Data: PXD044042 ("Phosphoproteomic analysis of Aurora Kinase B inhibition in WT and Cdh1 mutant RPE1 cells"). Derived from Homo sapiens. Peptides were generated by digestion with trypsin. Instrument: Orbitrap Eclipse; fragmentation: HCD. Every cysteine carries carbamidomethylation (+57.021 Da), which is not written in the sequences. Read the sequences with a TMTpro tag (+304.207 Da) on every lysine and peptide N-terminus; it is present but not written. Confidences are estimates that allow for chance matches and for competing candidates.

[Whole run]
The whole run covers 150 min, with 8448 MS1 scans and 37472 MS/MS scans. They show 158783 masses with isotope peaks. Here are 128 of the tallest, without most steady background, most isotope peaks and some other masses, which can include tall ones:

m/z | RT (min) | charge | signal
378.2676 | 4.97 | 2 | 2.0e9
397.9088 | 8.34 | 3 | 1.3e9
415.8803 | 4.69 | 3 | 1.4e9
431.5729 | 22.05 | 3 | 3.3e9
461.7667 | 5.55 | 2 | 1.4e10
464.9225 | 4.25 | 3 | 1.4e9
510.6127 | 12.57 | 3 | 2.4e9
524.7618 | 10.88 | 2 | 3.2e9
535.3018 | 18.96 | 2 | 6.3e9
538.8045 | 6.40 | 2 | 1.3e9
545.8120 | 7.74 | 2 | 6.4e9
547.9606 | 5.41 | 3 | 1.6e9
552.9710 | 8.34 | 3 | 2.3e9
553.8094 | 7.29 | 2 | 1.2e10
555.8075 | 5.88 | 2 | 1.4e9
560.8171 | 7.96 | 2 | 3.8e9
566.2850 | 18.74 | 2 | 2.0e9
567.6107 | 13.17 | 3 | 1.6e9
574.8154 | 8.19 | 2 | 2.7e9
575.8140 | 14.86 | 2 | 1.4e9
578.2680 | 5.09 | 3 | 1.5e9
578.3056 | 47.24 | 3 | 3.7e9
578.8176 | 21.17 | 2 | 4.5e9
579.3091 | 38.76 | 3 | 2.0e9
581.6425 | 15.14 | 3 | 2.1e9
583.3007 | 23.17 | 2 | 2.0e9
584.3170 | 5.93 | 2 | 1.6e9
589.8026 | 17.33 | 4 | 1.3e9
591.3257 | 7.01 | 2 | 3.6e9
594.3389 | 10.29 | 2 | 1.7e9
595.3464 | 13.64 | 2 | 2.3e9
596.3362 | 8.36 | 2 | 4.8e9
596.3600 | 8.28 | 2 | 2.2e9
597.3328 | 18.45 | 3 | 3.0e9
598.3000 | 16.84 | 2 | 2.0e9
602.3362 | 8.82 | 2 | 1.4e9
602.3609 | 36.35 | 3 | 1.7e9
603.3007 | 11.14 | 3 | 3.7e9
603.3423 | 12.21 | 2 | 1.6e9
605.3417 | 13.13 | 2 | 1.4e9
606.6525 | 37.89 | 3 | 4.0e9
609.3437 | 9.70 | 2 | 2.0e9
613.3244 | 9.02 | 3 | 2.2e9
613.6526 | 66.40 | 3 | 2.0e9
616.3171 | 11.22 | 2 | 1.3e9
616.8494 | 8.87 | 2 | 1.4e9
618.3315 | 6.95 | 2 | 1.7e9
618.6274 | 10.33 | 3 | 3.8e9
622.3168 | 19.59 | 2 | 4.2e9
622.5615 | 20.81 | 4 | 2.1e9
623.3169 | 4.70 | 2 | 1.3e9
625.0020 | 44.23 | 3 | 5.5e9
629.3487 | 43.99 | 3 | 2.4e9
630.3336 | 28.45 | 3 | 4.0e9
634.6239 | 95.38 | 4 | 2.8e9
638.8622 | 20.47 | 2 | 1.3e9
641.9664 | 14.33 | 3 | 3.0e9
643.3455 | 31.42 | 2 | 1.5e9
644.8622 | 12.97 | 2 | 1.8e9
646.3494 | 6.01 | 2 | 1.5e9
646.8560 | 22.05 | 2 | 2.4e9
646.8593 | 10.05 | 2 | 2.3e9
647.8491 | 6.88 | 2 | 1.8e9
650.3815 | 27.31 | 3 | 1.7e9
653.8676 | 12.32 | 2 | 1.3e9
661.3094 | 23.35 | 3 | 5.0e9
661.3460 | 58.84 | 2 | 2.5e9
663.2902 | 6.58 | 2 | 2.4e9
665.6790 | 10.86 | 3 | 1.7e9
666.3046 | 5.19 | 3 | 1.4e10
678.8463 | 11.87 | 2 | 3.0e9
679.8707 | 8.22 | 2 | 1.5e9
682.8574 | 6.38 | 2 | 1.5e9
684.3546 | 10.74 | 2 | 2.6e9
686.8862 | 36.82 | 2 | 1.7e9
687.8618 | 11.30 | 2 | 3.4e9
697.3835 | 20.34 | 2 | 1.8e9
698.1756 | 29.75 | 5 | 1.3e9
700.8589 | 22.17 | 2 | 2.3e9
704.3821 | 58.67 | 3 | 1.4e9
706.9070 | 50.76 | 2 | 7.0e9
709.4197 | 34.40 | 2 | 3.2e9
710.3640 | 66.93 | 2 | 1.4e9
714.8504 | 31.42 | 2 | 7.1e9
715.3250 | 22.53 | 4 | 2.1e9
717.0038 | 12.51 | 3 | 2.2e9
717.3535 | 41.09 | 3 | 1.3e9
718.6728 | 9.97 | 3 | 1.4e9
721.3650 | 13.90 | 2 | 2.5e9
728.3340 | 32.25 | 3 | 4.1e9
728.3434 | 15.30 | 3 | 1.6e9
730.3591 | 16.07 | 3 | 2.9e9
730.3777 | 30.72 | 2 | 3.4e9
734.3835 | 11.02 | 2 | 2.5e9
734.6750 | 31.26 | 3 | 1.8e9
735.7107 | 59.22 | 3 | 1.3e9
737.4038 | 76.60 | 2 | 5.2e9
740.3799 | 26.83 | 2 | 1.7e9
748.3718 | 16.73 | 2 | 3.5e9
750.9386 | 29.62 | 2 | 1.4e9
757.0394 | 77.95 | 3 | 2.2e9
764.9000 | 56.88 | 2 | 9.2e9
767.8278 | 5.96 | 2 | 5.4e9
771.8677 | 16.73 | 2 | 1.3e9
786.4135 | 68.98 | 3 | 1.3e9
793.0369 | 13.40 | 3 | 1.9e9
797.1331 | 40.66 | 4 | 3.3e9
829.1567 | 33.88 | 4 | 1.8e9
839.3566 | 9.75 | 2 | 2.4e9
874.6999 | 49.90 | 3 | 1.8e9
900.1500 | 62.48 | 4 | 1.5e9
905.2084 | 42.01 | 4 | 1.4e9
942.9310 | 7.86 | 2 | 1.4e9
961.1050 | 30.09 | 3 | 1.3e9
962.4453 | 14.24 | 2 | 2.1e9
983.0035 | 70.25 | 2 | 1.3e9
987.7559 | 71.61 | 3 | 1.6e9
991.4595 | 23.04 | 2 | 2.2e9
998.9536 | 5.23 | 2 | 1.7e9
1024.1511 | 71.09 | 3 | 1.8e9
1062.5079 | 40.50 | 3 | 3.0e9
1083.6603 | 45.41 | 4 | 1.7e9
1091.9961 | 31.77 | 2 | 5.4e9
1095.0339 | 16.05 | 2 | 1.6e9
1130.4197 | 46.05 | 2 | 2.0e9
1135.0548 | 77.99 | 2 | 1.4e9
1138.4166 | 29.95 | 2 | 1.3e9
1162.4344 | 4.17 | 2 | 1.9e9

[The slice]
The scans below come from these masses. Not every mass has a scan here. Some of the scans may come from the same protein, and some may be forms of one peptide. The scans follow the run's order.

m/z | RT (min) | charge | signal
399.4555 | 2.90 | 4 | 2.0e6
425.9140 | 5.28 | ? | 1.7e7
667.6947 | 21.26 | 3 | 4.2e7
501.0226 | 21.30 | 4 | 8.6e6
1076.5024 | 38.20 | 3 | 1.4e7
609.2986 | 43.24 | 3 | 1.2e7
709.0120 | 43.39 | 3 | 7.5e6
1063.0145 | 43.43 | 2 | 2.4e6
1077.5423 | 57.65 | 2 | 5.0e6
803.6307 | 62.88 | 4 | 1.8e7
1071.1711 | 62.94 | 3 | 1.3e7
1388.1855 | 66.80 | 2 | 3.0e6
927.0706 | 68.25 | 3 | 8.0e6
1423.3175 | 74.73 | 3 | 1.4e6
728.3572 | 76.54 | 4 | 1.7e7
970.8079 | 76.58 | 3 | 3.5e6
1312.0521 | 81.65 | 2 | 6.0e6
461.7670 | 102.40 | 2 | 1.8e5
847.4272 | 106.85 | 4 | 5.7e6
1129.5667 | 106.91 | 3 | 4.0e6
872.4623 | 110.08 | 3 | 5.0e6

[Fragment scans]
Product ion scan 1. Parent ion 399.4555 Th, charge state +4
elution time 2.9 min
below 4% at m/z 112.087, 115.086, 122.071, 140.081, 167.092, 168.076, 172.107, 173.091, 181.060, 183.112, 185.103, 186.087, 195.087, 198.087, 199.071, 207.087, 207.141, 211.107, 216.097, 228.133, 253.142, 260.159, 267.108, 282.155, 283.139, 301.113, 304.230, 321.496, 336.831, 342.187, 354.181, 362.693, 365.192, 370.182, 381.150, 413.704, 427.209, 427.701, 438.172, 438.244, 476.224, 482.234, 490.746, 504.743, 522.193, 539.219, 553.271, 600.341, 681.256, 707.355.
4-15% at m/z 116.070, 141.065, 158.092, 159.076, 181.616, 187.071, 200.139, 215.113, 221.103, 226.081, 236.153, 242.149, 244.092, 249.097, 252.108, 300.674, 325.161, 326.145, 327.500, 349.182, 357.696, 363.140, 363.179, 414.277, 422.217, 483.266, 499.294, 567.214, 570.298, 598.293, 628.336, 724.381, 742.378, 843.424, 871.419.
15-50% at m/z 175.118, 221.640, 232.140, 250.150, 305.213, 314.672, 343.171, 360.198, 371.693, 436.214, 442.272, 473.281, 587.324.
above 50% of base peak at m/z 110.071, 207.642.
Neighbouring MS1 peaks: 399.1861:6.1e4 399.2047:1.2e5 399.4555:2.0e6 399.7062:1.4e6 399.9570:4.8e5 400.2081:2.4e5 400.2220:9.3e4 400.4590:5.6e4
Call: HGENEHNLQGR
Conf.: 99%
Annotation: immonium H (110.071); b1++ (221.640); b4++ (371.693); y3+ (360.198); y5+ (587.324); y4+ (473.281); b3++ (314.672); cleaved tag (305.213); y2+ (232.140); b5++ (436.214); y1+ (175.118); b1+ (442.272); y3-NH3+ (343.171); b2++ (250.150); y1-NH3+ (158.092); y5-NH3+ (570.298); b5+ (871.419); b3+ (628.336); b4+ (742.378); a1+ (414.277); b2+ (499.294); internal-EN-H2O (226.081); internal-EH-H2O (249.097); internal-NL-CO (200.139); y6+ (724.381); y2-NH3+ (215.113); internal-HN (252.108); internal-GE (187.071); internal-GE-CO (159.076); b4-NH3++ (363.179); internal-EN (244.092); internal-NEH-H2O (363.140); a5+ (843.424); internal-LQ (242.149); y6-NH3+ (707.355); internal-EH (267.108); internal-GEN (301.113); y3-H2O+ (342.187); internal-NEH (381.150); y6++ (362.693); internal-NL (228.133); b6++ (504.743); a3+ (600.341); b5-H2O++ (427.209); y6-NH3++ (354.181); internal-EN-CO (216.097); b5-NH3++ (427.701); immonium R-NH3 (112.087); internal-QG (186.087); b6+++ (336.831); internal-HNL (365.192)

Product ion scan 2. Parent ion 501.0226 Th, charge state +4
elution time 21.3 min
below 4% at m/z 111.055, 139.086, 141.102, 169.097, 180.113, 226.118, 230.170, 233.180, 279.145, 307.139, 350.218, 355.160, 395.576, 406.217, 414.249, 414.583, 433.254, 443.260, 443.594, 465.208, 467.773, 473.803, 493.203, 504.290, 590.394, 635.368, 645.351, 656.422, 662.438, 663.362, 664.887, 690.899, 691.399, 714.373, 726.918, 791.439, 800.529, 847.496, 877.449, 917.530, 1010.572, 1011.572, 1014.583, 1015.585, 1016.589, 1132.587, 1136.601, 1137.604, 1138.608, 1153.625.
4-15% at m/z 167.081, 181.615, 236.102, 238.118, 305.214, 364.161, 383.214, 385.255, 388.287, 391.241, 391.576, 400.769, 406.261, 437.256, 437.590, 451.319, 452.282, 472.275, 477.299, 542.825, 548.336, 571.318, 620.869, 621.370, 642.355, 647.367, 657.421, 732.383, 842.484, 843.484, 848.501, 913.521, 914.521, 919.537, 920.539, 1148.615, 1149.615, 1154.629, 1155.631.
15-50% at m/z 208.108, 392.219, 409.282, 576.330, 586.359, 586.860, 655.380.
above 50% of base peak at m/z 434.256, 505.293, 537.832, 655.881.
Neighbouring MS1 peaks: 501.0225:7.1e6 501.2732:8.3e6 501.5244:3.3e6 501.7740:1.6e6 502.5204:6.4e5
Call: EAASS[+79.9663]PAGEPLRK
Conf.: 99%
Annotation: b2+ (505.293); b1+ (434.256); y7++ (537.832); b3+ (576.330); y4++ (409.282); y8++ isotope (586.860); y8++ (586.359); cleaved tag (305.214); a2+ (477.299); a3+ (548.336); b5-H3PO4+ (732.383); y8+++ isotope (391.576); a1+ (406.261); y4-NH3++ (400.769); y9-H3PO4++ isotope (621.370); y1+ (451.319); y8+++ (391.241); y9-H3PO4++ (620.869); y4-NH3+ (800.529); y2-NH3+ (590.394); internal-PA-CO (141.102); a4+ (635.368); y5++ (473.803); b4+ (663.362); b4-H2O+ (645.351); internal-PA (169.097); internal-PAGE (355.160); internal-PAG (226.118)

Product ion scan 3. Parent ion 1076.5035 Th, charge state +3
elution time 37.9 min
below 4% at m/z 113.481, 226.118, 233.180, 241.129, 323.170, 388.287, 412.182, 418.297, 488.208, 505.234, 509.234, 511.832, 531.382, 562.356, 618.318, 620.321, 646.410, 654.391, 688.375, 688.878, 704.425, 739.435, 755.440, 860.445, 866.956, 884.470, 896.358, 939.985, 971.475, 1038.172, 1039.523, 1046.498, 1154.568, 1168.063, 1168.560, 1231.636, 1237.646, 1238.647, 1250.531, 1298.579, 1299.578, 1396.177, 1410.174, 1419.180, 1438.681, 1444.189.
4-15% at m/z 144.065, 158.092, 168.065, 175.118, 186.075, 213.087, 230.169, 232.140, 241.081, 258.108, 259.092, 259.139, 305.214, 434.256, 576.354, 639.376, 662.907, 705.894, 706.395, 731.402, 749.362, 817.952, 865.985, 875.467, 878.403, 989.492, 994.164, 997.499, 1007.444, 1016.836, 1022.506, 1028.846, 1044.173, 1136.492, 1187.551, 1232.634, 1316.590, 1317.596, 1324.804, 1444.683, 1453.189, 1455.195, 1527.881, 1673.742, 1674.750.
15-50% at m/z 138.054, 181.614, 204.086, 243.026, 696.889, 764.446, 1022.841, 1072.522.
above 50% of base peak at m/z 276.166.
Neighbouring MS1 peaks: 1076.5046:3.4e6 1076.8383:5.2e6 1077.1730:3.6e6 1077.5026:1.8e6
Call: KREEGS[+79.9663]DIEDEDM[+15.9949]EELLNDTR
Conf.: 99%
Annotation: y2+ (276.166); b7-H3PO4++ (696.889); y9-CH4SO+ (1072.522); b10-H3PO4++ (875.467); y1+ (175.118); y6+ (731.402); y11-CH4SO+ isotope (1317.596); y11-CH4SO+ (1316.590); b4++ (576.354); b12-H3PO4++ (997.499); cleaved tag (305.214); y2-NH3+ (259.139); y14-CH4SO+ isotope (1674.750); b6-H3PO4++ (639.376); b9-H3PO4++ (817.952); y8+ (989.492); y10-CH4SO+ (1187.551); y1-NH3+ (158.092); y14-CH4SO+ (1673.742); y4-NH3+ (488.208); b3++ (511.832); y7+ (860.445); y4+ (505.234); y5+ (618.318); b11-H3PO4++ (939.985); y8-H2O+ (971.475)

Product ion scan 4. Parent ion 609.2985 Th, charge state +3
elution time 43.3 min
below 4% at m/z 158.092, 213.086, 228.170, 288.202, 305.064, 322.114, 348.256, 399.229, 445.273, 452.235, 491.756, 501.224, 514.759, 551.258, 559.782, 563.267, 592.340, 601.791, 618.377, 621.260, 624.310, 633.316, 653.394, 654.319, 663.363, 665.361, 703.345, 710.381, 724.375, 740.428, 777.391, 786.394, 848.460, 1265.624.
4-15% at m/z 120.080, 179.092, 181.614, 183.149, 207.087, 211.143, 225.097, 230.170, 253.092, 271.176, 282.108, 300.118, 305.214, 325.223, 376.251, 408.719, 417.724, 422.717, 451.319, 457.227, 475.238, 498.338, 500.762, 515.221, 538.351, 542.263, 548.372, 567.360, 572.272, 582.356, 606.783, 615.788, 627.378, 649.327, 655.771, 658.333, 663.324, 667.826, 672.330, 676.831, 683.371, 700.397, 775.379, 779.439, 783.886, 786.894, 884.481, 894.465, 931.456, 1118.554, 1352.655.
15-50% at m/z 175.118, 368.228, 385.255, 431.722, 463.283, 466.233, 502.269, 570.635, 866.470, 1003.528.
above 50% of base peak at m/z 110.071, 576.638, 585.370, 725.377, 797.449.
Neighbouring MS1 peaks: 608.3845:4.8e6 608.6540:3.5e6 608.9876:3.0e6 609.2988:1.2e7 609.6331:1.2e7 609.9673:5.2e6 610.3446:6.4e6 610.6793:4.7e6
Call: ASFDHS[+79.9663]PDSLPLR
Conf.: 99%
Annotation: b4+ (725.377); y7+ (797.449); y5+ (585.370); immonium H (110.071); p-H3PO4+++ (576.638); b6-H3PO4++ (466.233); y3-NH3+ (368.228); y1+ (175.118); y8-H3PO4+ (866.470); y3+ (385.255); y9-H3PO4++ (502.269); y9-H3PO4+ (1003.528); b5++ (431.722); b2+ (463.283); y6+ (700.397); b1+ (376.251); b8-H3PO4++ (572.272); immonium F (120.080); y12-H3PO4++ (676.831); y4+ (498.338); internal-LP-CO (183.149); b6++ (515.221); b9-H3PO4++ (615.788); b5-H2O++ (422.717); a3+ (582.356); internal-LP (211.143); y7-H2O+ (779.439); internal-DH (253.092); b10-H3PO4++ (672.330); y2-NH3+ (271.176); internal-PDS (300.118); y10-H3PO4+ (1118.554); internal-PDS-H2O (282.108); cleaved tag (305.214); y12-H3PO4+ (1352.655); b9-H2O++ (655.771); internal-DH-CO (225.097); y6-NH3+ (683.371); y5-H2O+ (567.360); b6-H3PO4+ (931.456); y1-NH3+ (158.092); internal-HS[+79.9663] (305.064); b12-H3PO4++ (777.391); y10-H3PO4++ (559.782); y7++ (399.229); b2-H2O+ (445.273); internal-PD (213.086); y11-H3PO4+ (1265.624); b7-H3PO4++ (514.759); b3-H2O+ (592.340); y2+ (288.202); b8++ (621.260); y11-H3PO4++ (633.316); y9++ (551.258); a1+ (348.256)

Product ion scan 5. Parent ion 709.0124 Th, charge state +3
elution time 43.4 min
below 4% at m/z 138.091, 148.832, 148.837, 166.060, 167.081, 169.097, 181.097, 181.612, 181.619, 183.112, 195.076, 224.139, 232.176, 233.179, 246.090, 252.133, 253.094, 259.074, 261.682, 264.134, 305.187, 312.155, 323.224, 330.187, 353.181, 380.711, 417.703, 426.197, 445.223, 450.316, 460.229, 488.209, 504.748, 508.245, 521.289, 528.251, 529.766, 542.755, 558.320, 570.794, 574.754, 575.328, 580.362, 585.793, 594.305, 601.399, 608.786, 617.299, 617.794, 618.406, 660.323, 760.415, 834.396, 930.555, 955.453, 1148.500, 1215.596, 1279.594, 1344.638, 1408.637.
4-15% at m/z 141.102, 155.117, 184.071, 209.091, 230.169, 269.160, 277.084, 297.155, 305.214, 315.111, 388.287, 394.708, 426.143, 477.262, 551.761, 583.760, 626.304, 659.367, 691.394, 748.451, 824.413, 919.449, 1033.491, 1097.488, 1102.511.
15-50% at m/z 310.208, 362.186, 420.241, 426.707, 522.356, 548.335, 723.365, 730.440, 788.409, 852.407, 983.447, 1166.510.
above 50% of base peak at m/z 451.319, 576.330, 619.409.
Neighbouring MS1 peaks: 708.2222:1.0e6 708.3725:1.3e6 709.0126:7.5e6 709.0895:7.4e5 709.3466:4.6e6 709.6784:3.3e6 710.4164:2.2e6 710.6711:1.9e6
Call: DGVM[+15.9949]EMNS[+79.9663]IEPAK
Conf.: 99%
Annotation: y3+ (619.409); y1+ (451.319); b3+ (576.330); b5+ (852.407); y2+ (522.356); y3++ (310.208); b4+ (723.365); b5-CH4SO+ (788.409); a3+ (548.335); y4-H2O+ (730.440); b8-H3PO4+ (1166.510); b6+ (983.447); b1+ (420.241); y4+ (748.451); b2+ (477.262); internal-M[+15.9949]E (277.084); cleaved tag (305.214); b4-CH4SO+ (659.367); b7-CH4SO+ (1033.491); b6-CH4SO+ (919.449); b7+ (1097.488); internal-PA-CO (141.102); a5+ (824.413); a6+ (955.453); internal-PA (169.097); internal-M[+15.9949]E-H2O (259.074); y2++ (261.682); b10-H3PO4+ (1408.637); internal-MN (246.090); b3-H2O+ (558.320); y3-H2O+ (601.399); b9-H3PO4+ (1279.594); b5-H2O+ (834.396); y6-H3PO4+ (930.555)

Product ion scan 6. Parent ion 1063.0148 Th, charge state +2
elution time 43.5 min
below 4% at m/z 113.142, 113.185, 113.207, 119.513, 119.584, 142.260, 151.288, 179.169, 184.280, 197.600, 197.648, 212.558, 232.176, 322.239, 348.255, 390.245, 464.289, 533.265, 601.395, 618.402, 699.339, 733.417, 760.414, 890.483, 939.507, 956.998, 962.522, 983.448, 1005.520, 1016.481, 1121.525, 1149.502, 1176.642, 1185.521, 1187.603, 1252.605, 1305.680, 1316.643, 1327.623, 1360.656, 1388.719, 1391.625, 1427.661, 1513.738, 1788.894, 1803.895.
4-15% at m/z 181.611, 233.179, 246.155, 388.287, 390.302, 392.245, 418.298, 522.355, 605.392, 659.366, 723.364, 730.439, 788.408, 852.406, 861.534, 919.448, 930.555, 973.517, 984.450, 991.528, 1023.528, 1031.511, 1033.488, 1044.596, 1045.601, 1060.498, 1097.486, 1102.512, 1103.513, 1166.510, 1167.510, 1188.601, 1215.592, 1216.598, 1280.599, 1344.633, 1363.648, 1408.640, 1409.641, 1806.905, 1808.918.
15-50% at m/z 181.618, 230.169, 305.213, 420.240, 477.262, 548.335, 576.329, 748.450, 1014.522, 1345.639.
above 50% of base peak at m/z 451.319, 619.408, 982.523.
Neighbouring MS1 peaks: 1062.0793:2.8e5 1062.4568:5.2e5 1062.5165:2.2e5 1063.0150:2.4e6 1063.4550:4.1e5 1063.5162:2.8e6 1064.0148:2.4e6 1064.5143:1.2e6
Same neutral mass as scan 5, in a different charge state and at about the same time. Shared peaks include scan 5's b4+, b5+, b6+, b7+, y1+, y2+, y3+ and y4+.
Call: DGVM[+15.9949]EMNS[+79.9663]IEPAK
Conf.: 99%
Annotation: y3+ (619.408); y1+ (451.319); b1+ (420.240); a3+ (548.335); b3+ (576.329); b2+ (477.262); cleaved tag (305.213); y4+ (748.450); b5-CH4SO+ (788.408); y4-H2O+ (730.439); b4-CH4SO+ (659.366); b7-CH4SO+ (1033.488); b5+ (852.406); y6-H3PO4+ (930.555); y2+ (522.355); b6-CH4SO+ (919.448); b4+ (723.364); b10-H3PO4+ isotope (1409.641); y7-H3PO4+ isotope (1045.601); a1+ (392.245); b8-H3PO4+ (1166.510); y7-H3PO4+ (1044.596); b10-H3PO4+ (1408.640); y5+ (861.534); b7+ (1097.486); b6+ (983.448); y3-H2O+ (601.395)

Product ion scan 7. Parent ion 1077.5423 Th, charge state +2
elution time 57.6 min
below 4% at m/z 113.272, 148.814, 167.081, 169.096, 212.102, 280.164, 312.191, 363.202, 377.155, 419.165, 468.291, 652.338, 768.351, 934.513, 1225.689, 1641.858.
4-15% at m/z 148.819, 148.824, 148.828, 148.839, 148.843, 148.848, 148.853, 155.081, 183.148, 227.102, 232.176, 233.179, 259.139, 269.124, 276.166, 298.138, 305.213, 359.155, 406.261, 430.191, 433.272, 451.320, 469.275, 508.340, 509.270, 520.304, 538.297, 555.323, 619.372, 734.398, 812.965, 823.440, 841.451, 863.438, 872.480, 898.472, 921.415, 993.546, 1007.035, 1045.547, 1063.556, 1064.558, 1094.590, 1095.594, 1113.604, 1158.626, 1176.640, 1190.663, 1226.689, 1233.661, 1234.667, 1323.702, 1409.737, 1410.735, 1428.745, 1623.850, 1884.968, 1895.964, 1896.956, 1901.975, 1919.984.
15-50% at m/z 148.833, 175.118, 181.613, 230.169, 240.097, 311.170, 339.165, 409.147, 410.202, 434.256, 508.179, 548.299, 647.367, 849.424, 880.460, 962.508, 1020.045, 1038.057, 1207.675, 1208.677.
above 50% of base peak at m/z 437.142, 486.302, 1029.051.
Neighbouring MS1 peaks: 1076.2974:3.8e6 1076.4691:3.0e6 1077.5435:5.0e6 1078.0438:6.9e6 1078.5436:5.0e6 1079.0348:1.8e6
Call: ENVSDLTLGPGNS[+79.9663]PITR
Conf.: 99%
Annotation: y4+ (486.302); b5+ (849.424); b2+ (548.299); b1+ (434.256); y1+ (175.118); y9-H3PO4+ (880.460); b6+ (962.508); b3+ (647.367); y12-H3PO4+ (1207.675); y8-H3PO4+ (823.440); b7+ isotope (1064.558); b7+ (1063.556); a3+ (619.372); cleaved tag (305.213); y2-NH3+ (259.139); y5-H3PO4+ (555.323); a1+ (406.261); y2+ (276.166); b4+ (734.398); b7-H2O+ (1045.547); y4-NH3+ (469.275); y10-H3PO4+ (993.546); y14-H3PO4+ isotope (1410.735); b9+ isotope (1234.667); y11-H3PO4+ (1094.590); b8-H2O+ (1158.626); b8+ (1176.640); y14-H3PO4+ (1409.737); b9+ (1233.661); a2+ (520.304); y8+ (921.415); internal-PGN (269.124); a6+ (934.513); y4-H2O+ (468.291); internal-GPG (212.102); internal-PIT (312.191)

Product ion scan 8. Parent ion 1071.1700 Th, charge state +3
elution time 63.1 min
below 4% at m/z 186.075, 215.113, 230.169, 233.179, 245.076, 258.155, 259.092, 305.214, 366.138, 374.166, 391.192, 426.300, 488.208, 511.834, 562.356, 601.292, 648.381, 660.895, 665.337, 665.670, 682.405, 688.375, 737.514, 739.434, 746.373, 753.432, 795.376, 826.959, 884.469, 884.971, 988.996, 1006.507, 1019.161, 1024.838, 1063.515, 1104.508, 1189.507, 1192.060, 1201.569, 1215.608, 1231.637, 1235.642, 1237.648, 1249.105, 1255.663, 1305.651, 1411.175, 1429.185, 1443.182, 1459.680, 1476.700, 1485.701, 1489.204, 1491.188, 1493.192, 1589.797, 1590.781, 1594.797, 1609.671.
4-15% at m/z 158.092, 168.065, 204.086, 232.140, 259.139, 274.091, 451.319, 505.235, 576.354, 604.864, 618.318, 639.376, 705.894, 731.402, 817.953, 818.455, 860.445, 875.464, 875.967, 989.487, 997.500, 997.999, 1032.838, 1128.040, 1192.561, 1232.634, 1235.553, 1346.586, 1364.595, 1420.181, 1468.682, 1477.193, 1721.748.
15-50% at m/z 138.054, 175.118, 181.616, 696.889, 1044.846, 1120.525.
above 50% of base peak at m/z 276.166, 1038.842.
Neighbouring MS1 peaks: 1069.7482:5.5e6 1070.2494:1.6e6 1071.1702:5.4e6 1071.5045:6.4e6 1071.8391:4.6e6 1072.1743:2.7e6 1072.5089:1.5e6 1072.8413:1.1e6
Compared with scan 3, this peptide measures about 16.00 Da lighter. Recurring here: scan 3's b4++, y1+, y2+, y4+, y5+, y6+, y7+ and y8+.
Call: KREEGS[+79.9663]DIEDEDMEELLNDTR
Conf.: 99%
Annotation: y2+ (276.166); y9+ (1120.525); b7-H3PO4++ (696.889); y1+ (175.118); b12-H3PO4++ isotope (997.999); y11+ (1364.595); b10-H3PO4++ isotope (875.967); y6+ (731.402); b12-H3PO4++ (997.500); b15-H3PO4++ isotope (1192.561); b10-H3PO4++ (875.464); y7+ (860.445); y14+ (1721.748); b6-H3PO4++ (639.376); y8+ (989.487); b4++ (576.354); b9-H3PO4++ isotope (818.455); y5+ (618.318); y4+ (505.235); y11-H2O+ (1346.586); y1-NH3+ (158.092); y2-NH3+ (259.139); y10+ (1235.553); b5++ (604.864); b9-H3PO4++ (817.953); b15-H3PO4++ (1192.060); cleaved tag (305.214); y3+ (391.192); y4-NH3+ (488.208); b3++ (511.834); y2-H2O+ (258.155); internal-EE (259.092); y3-NH3+ (374.166); internal-ED (245.076); y5-NH3+ (601.292); b8-H3PO4++ (753.432); b1+ (737.514)

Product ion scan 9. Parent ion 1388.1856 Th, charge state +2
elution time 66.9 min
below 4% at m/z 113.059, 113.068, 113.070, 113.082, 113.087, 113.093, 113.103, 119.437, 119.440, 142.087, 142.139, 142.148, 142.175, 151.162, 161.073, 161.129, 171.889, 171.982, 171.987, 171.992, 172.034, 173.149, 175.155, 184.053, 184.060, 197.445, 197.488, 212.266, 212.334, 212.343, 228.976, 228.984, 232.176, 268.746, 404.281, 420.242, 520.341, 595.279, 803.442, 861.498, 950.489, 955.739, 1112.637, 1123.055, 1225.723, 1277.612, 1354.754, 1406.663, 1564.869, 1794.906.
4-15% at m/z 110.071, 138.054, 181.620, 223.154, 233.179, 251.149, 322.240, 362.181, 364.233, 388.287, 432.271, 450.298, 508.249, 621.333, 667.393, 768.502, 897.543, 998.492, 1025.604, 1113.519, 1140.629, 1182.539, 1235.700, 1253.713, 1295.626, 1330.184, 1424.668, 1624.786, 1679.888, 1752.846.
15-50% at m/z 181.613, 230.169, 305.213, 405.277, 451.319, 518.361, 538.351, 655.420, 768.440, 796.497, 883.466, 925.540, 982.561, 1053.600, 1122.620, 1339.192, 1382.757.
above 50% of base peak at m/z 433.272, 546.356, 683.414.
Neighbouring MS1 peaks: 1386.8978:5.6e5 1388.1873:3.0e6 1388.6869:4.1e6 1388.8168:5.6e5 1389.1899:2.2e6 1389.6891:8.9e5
Call: QLHLEGASLELS[+79.9663]DDDTESK
Conf.: 99%
Annotation: b1+ (433.272); b3+ (683.414); b2+ (546.356); b5+ (925.540); a3+ (655.420); b4+ (796.497); y1+ (451.319); cleaved tag (305.213); y2+ (538.351); y4+ (768.440); p-H3PO4++ (1339.192); b6+ (982.561); y5+ (883.466); b8-H2O+ (1122.620); a2+ (518.361); a1+ (405.277); b7+ (1053.600); b10+ (1382.757); internal-LH (251.149); y8-H3PO4+ (1182.539); a4+ (768.502); y9-H3PO4+ (1295.626); y6+ (998.492); y3+ (667.393); y7+ (1113.519); b8+ (1140.629); immonium H (110.071); a7+ (1025.604); b9-H2O+ (1235.700); y10-H3PO4+ (1424.668); a5+ (897.543); y14-H3PO4+ (1752.846); y12-H3PO4+ (1624.786); b9+ (1253.713); internal-LH-CO (223.154); internal-LHL (364.233); b13-H3PO4+ (1679.888); b12-H3PO4+ (1564.869); a8+ (1112.637); a10+ (1354.754); b14-H3PO4+ (1794.906); a9+ (1225.723); y18-H3PO4++ (1123.055); y2-H2O+ (520.341)

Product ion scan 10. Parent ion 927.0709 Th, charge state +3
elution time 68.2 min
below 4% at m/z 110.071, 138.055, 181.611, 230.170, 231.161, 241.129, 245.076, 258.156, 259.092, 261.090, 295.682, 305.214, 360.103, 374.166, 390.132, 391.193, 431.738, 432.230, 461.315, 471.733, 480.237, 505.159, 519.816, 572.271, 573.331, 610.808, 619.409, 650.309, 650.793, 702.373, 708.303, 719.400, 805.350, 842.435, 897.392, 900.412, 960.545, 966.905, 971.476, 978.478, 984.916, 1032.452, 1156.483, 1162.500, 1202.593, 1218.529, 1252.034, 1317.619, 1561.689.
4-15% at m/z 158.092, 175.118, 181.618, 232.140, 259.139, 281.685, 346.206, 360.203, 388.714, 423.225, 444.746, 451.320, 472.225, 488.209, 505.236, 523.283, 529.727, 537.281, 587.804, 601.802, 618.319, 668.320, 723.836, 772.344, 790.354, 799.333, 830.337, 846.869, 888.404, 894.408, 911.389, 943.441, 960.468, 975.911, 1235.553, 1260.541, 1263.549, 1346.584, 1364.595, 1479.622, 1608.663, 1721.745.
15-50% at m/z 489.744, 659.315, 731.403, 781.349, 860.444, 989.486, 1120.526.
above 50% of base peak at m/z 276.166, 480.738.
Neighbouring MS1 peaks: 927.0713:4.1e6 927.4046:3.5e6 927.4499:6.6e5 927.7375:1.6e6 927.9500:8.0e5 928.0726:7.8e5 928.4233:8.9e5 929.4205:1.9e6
Relative to scan 8, this peptide measures about 432.30 Da lighter. The peaks in common include scan 8's y5+, y6+, y7+, y8+, y9+, y10+, y11+ and y14+. Moved by the same mass, divided by the ion's charge: scan 8's b3++ to 295.682 (b2++ here), b4++ to 360.203 (b3++ here), b5++ to 388.714 (b4++ here).
Call: REEGS[+79.9663]DIEDEDMEELLNDTR
Conf.: 99%
Annotation: y2+ (276.166); b6-H3PO4++ (480.738); b11-H3PO4++ (781.349); b9-H3PO4++ (659.315); y9+ (1120.526); y7+ (860.444); y6+ (731.403); y8+ (989.486); b5-H3PO4++ (423.225); b14-H3PO4++ (975.911); y1+ (175.118); p-H3PO4+++ (894.408); y11+ (1364.595); b8-H3PO4++ (601.802); y5+ (618.319); b13-H3PO4++ (911.389); y10+ (1235.553); b6-H3PO4+ (960.468); y4+ (505.236); b10-H3PO4++ (723.836); b3++ (360.203); y12+ (1479.622); y2-NH3+ (259.139); y14+ (1721.745); b11++ (830.337); b7-H3PO4++ (537.281); y11-H2O+ (1346.584); y1-NH3+ (158.092); b12-H3PO4++ (846.869); b6++ (529.727); y13+ (1608.663); y4-NH3+ (488.209); b4++ (388.714); internal-ED (245.076); b9-H3PO4+ (1317.619); b3-NH3+ (702.373); internal-MEE (390.132); internal-EE (259.092); y3+ (391.193); y7-H2O+ (842.435); b9++ (708.303); y8-H2O+ (971.476); b8-H3PO4+ (1202.593); cleaved tag (305.214); b1++ (231.161); internal-DED (360.103); internal-ME (261.090); b11-H3PO4+ (1561.689); b8++ (650.793); b2-NH3+ (573.331); y3-NH3+ (374.166); b15-H3PO4++ (1032.452); internal-EDME (505.159); b3+ (719.400); b2++ (295.682); y10-NH3+ (1218.529); y2-H2O+ (258.156); b1+ (461.315)

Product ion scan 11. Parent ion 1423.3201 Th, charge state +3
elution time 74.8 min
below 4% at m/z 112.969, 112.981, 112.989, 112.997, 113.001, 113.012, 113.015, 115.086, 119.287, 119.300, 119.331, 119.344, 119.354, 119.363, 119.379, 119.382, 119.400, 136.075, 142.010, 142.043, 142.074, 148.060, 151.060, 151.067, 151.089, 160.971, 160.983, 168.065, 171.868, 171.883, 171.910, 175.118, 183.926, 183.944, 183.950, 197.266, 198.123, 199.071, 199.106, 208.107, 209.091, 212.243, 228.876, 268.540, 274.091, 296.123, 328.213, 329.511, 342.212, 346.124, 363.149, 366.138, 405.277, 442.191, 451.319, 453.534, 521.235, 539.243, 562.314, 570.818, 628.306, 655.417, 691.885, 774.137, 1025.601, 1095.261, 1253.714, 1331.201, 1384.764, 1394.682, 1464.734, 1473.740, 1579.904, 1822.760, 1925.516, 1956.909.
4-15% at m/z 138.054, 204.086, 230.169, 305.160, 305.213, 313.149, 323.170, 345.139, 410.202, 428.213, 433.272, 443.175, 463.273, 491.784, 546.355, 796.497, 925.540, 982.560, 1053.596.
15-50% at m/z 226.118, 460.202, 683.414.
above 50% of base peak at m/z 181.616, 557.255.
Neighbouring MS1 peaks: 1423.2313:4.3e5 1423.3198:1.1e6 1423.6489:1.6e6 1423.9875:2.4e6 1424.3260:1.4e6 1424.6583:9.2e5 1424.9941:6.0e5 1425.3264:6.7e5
Call: QLHLEGASLELSDDDTES[+79.9663]KTS[+79.9663]DVNETQPPQSE
Conf.: 10%
Competing matches: QLHLEGASLELSDDDTESKTS[+79.9663]DVNET[+79.9663]QPPQSE (10%); QLHLEGASLELS[+79.9663]DDDTESKTS[+79.9663]DVNETQPPQSE (10%); QLHLEGASLELSDDDTES[+79.9663]KTSDVNET[+79.9663]QPPQSE (5%); other (65%)
These differ only in where the modification sits.
Annotation (first sequence): y5+ (557.255); internal-QP (226.118); y4+ (460.202); b3+ (683.414); b1+ (433.272); internal-QPP (323.170); b2+ (546.355); y3-H2O+ (345.139); cleaved tag (305.213); b5+ (925.540); b6++ (491.784); b7+ (1053.596); b5++ (463.273); internal-PQS (313.149); internal-PPQS (410.202); y4-NH3+ (443.175); b6+ (982.560); b4+ (796.497); a3+ (655.417); y5-H2O+ (539.243); internal-QP-CO (198.123); y1+ (148.060); b3++ (342.212); y4-H2O+ (442.191); b8++ (570.818); b9+ (1253.714); y3+ (363.149); b10++ (691.885); a1+ (405.277); a7+ (1025.601); y3-NH3+ (346.124)

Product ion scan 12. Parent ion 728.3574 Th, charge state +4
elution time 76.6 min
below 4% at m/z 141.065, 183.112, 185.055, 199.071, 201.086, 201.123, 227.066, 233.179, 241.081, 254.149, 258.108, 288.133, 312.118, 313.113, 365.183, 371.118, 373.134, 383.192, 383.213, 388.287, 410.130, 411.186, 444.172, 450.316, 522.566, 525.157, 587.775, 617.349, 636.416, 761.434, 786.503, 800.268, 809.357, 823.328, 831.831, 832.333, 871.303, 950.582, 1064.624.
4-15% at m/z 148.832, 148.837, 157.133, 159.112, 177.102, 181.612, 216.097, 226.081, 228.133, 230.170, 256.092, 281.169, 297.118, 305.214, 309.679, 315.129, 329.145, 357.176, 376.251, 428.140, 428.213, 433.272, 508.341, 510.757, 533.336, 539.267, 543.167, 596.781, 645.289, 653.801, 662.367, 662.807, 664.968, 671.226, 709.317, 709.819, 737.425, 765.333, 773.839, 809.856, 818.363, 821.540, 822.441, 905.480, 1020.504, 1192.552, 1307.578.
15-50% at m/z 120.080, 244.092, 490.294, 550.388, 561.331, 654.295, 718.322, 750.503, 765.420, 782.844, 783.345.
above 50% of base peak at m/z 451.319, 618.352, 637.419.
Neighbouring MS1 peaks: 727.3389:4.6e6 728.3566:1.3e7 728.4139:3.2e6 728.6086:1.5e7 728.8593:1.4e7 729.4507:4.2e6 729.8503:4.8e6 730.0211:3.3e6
Call: AGGAGFGT[+79.9663]DGDDQEAINEAISVK
Conf.: 99%
Annotation: y1+ (451.319); y3+ (637.419); b5+ (618.352); b6+ (765.420); y2+ (550.388); b4+ (561.331); immonium F (120.080); internal-DQ (244.092); y4+ (750.503); b3+ (490.294); b1+ (376.251); internal-NEA (315.129); b7+ (822.441); a6+ (737.425); cleaved tag (305.214); a4+ (533.336); y5+ (821.540); b9-H3PO4+ (1020.504); b8-H3PO4+ (905.480); b12-H3PO4+ (1307.578); internal-INE (357.176); internal-DQ-CO (216.097); internal-QEA (329.145); internal-EAIN (428.213); internal-IN (228.133); b11-H3PO4+ (1192.552); b2+ (433.272); internal-NEA-H2O (297.118); internal-QE (258.108); internal-DQE (373.134); y7+ (1064.624); internal-EA (201.086); internal-IS (201.123); internal-DQEA (444.172); y6+ (950.582); internal-IS-H2O (183.112)

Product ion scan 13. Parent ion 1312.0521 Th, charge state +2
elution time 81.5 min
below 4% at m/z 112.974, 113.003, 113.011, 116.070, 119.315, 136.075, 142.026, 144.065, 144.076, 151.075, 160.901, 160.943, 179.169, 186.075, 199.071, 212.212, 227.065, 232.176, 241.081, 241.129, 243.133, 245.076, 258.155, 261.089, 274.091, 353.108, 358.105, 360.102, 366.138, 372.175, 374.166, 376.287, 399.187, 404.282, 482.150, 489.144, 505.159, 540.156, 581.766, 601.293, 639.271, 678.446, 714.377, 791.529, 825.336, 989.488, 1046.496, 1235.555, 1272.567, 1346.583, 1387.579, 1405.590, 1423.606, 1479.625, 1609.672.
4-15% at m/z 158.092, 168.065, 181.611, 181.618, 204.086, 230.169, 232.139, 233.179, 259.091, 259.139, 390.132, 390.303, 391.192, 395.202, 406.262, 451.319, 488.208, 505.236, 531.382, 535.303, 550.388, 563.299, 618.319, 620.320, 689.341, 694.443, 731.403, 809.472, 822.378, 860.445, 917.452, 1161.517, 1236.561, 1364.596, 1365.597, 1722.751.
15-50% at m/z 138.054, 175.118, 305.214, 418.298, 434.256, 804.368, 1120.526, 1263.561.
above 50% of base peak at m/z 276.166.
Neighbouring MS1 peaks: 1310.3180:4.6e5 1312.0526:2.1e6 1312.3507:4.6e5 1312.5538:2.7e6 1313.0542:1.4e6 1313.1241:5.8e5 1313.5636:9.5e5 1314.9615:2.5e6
Relative to scan 10, the neutral mass is about 156.10 Da lighter. Shared peaks include scan 10's y5+, y6+, y7+, y8+, y9+, y10+, y11+ and y12+. Moved by the same mass: scan 10's b3+ to 563.299 (b2+ here).
Call: EEGS[+79.9663]DIEDEDMEELLNDTR
Conf.: 99%
Annotation: y2+ (276.166); y1+ (175.118); y9+ (1120.526); b1+ (434.256); b5-H3PO4+ (804.368); cleaved tag (305.214); y11+ isotope (1365.597); y6+ (731.403); y11+ (1364.596); y2-NH3+ (259.139); a1+ (406.262); y1-NH3+ (158.092); b2+ (563.299); y7+ (860.445); b4-H3PO4+ (689.341); y4-NH3+ (488.208); y3+ (391.192); y5+ (618.319); internal-EE (259.091); a2+ (535.303); b8-H3PO4+ (1161.517); internal-MEE (390.132); y4+ (505.236); b6-H3PO4+ (917.452); b3+ (620.320); internal-ED (245.076); b7-H3PO4+ (1046.496); internal-EDME (505.159); y8+ (989.488); y2-H2O+ (258.155); y12+ (1479.625); b10-H3PO4+ (1405.590); y11-H2O+ (1346.583); internal-DED (360.102); y5-NH3+ (601.293); internal-IE (243.133); y3-NH3+ (374.166); internal-ME (261.089); y10+ (1235.555); internal-EEL (372.175); internal-EDED (489.144); y6-NH3+ (714.377); internal-ED-H2O (227.065); internal-EE-H2O (241.081)

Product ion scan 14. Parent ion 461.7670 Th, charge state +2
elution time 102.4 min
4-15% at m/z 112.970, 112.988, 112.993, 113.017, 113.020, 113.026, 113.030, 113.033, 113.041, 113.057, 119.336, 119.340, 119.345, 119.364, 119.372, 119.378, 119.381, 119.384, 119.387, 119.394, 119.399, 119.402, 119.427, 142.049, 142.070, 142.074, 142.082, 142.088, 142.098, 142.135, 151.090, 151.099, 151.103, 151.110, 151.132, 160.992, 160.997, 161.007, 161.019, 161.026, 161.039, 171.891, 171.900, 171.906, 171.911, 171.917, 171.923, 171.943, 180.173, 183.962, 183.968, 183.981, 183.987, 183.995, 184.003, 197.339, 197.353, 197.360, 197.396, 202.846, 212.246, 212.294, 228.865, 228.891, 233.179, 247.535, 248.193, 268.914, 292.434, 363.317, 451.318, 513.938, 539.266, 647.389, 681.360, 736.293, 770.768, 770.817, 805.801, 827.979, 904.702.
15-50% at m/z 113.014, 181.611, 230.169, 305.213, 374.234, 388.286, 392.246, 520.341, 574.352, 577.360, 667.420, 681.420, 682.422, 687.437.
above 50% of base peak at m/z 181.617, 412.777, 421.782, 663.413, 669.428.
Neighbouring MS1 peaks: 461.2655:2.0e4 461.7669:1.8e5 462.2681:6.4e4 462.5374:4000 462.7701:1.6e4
Call: none found

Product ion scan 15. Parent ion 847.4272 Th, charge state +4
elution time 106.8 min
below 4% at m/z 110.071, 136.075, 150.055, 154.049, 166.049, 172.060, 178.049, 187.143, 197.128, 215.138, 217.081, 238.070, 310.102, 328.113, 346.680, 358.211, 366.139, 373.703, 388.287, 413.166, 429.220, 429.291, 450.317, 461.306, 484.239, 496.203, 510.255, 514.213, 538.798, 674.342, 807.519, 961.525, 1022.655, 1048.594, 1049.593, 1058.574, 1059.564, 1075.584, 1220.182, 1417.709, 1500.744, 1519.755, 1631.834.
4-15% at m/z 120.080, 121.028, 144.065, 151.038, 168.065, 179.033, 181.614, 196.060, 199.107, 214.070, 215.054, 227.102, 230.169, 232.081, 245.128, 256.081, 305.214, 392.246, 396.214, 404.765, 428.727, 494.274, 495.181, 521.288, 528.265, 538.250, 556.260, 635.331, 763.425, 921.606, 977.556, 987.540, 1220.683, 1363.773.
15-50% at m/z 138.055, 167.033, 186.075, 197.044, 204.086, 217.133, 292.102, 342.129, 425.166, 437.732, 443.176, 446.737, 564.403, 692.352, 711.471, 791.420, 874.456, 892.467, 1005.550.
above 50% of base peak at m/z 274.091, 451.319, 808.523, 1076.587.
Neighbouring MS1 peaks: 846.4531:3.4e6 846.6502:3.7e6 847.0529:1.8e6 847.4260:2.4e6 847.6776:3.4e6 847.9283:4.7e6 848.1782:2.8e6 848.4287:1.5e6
Call: SENGVTLAPEDTLPFLK with O-linked sugar of composition HexNAc1Hex1NeuAc2 (+947.323 Da); the site is not settled
Conf.: 90%
Annotation: y4+ (808.523); ox NeuAc-H2O (274.091); b8+ (1076.587); y1+ (451.319); y2+ (564.403); ox HexNAc (204.086); b7+ (1005.550); b6+ (892.467); b5+ (791.420); internal-PED (342.129); b4+ (692.352); b6-H2O+ (874.456); ox HexNAc-H2O (186.075); ox NeuAc (292.102); ox HexNAc fragment (138.055); y3+ (711.471); internal-PF-CO (217.133); internal-PEDT (443.176); internal-PE (227.102); internal-PF (245.128); y4++ (404.765); ox HexNAc fragment (144.065); b7-H2O+ (987.540); Y0++ isotope (1220.683); a5+ (763.425); y9+ (1363.773); b3+ (635.331); ox HexNAc-2H2O (168.065); cleaved tag (305.214); internal-PE-CO (199.107); b2+ (521.288); b1+ (392.246); y5+ (921.606); internal-PEDTL (556.260); immonium F (120.080); a7+ (977.556); b8-NH3+ (1059.564); ox HexHexNAc (366.139); internal-TL (215.138); Y0++ (1220.182); internal-LPF (358.211); b11+ (1417.709); internal-DT (217.081); internal-TL-H2O (197.128); internal-APED (413.166); b12-H2O+ (1500.744); b4-H2O+ (674.342); b13+ (1631.834); b8-H2O+ (1058.574); a8+ isotope (1049.593); y6+ (1022.655); internal-TL-CO (187.143); y5++ (461.306); a8+ (1048.594)

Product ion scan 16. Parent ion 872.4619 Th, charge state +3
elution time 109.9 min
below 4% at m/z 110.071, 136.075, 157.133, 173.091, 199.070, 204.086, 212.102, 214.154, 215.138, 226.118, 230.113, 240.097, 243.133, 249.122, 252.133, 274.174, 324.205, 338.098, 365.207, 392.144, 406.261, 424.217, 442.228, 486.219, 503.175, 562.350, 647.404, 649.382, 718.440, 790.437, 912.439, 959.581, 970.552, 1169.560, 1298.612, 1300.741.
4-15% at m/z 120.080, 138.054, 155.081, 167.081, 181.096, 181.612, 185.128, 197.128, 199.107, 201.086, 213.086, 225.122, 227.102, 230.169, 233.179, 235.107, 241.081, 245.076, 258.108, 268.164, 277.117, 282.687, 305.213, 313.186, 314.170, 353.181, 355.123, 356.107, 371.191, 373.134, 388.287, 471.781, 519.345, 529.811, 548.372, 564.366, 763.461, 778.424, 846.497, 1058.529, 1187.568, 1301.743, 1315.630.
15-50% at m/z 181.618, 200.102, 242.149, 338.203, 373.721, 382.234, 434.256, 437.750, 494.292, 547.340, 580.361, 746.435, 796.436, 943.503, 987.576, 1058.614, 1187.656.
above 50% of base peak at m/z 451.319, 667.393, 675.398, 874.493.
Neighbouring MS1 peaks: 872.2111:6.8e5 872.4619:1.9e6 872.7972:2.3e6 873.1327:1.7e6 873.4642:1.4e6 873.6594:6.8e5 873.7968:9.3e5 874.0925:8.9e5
Call: ELQAQIAELQEDFESEK
Conf.: 99%
Annotation: b5+ (874.493); b3+ (675.398); y1+ (451.319); y3+ (667.393); b4+ (746.435); b2+ (547.340); b1+ (434.256); b6+ (987.576); y2+ (580.361); y4+ (796.436); b8+ (1187.656); internal-LQ (242.149); internal-QA (200.102); b7+ (1058.614); y5+ (943.503); immonium F (120.080); y6+ (1058.529); internal-AE (201.086); cleaved tag (305.213); a5+ (846.497); internal-IAE (314.170); y7+ (1187.568); internal-IA (185.128); internal-QE (258.108); internal-QED (373.134); internal-QED-H2O (355.123); y4-H2O+ (778.424); internal-ELQ-H2O (353.181); internal-EL-H2O (225.122); internal-ELQ (371.191); internal-LQA (313.186); b9+ isotope (1301.743); a2+ (519.345); y8+ (1315.630); internal-FE (277.117); internal-ED (245.076); a4+ (718.440); b9+ (1300.741); a3+ (647.404); internal-LQ-CO (214.154); internal-EL-CO (215.138); internal-AE-CO (173.091); a1+ (406.261); y7-H2O+ (1169.560); internal-EDF (392.144); internal-IA-CO (157.133); internal-QE-H2O (240.097); internal-LQED (486.219); y8-NH3+ (1298.612); y2-H2O+ (562.350); internal-QIAE (442.228); y3-H2O+ (649.382); a6+ (959.581); internal-EL (243.133); internal-FE-CO (249.122); internal-QE-CO (230.113); b6-NH3+ (970.552)

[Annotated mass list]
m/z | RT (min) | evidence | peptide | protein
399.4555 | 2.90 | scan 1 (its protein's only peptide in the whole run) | HGENEHNLQGR | PFKFB3 (rests on one peptide)
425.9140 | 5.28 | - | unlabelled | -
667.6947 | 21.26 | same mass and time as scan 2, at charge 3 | EAASS[+79.9663]PAGEPLRK | SIRT1
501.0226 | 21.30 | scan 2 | EAASS[+79.9663]PAGEPLRK | SIRT1
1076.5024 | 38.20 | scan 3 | KREEGS[+79.9663]DIEDEDM[+15.9949]EELLNDTR | DDX55
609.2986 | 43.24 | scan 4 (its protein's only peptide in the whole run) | ASFDHS[+79.9663]PDSLPLR | KDM1B (rests on one peptide)
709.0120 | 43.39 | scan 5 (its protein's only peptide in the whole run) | DGVM[+15.9949]EMNS[+79.9663]IEPAK | SLC2A3 (rests on one peptide)
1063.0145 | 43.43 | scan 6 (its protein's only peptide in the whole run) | DGVM[+15.9949]EMNS[+79.9663]IEPAK | SLC2A3 (rests on one peptide)
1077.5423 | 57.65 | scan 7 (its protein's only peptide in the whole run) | ENVSDLTLGPGNS[+79.9663]PITR | AMMECR1L (rests on one peptide)
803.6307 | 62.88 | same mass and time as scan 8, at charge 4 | KREEGS[+79.9663]DIEDEDMEELLNDTR | DDX55
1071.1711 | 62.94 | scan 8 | KREEGS[+79.9663]DIEDEDMEELLNDTR | DDX55
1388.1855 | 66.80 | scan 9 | QLHLEGASLELS[+79.9663]DDDTESK | MYH10
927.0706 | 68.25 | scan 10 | REEGS[+79.9663]DIEDEDMEELLNDTR | DDX55
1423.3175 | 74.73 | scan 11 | QLHLEGASLELSDDDTES[+79.9663]KTS[+79.9663]DVNETQPPQSE (only a guess) | MYH10, if the peptide is right
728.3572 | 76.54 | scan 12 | AGGAGFGT[+79.9663]DGDDQEAINEAISVK | SIRT1
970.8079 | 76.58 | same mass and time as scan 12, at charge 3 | AGGAGFGT[+79.9663]DGDDQEAINEAISVK | SIRT1
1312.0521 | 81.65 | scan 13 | EEGS[+79.9663]DIEDEDMEELLNDTR | DDX55
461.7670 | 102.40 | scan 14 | unlabelled | -
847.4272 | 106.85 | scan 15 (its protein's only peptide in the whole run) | SENGVTLAPEDTLPFLK, carrying O-linked sugar of composition HexNAc1Hex1NeuAc2 (+947.323 Da) at an undetermined site | BMPR1A (rests on one peptide)
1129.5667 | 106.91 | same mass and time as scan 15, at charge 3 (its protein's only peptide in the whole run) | SENGVTLAPEDTLPFLK with O-linked sugar of composition HexNAc1Hex1NeuAc2 (+947.323 Da); the site is not settled | BMPR1A (rests on one peptide)
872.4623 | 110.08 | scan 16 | ELQAQIAELQEDFESEK | MYH10

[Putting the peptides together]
- Scans 2 and 12: 2 peptides of NAD-dependent protein deacetylase sirtuin-1 (SIRT1, Q96EB6). These scans cover residues 23-35 and 712-734 of its 747 residues.
- Scans 3, 8, 10 and 13: 3 peptides of ATP-dependent RNA helicase DDX55 (DDX55, Q8NHQ9). These scans cover residues 539-559 of its 600 residues.
- Scans 9 and 16: 2 peptides of Myosin-10 (MYH10, P35580). These scans cover residues 1115-1131 and 1945-1963 of its 1976 residues. Scan 11 may belong here too.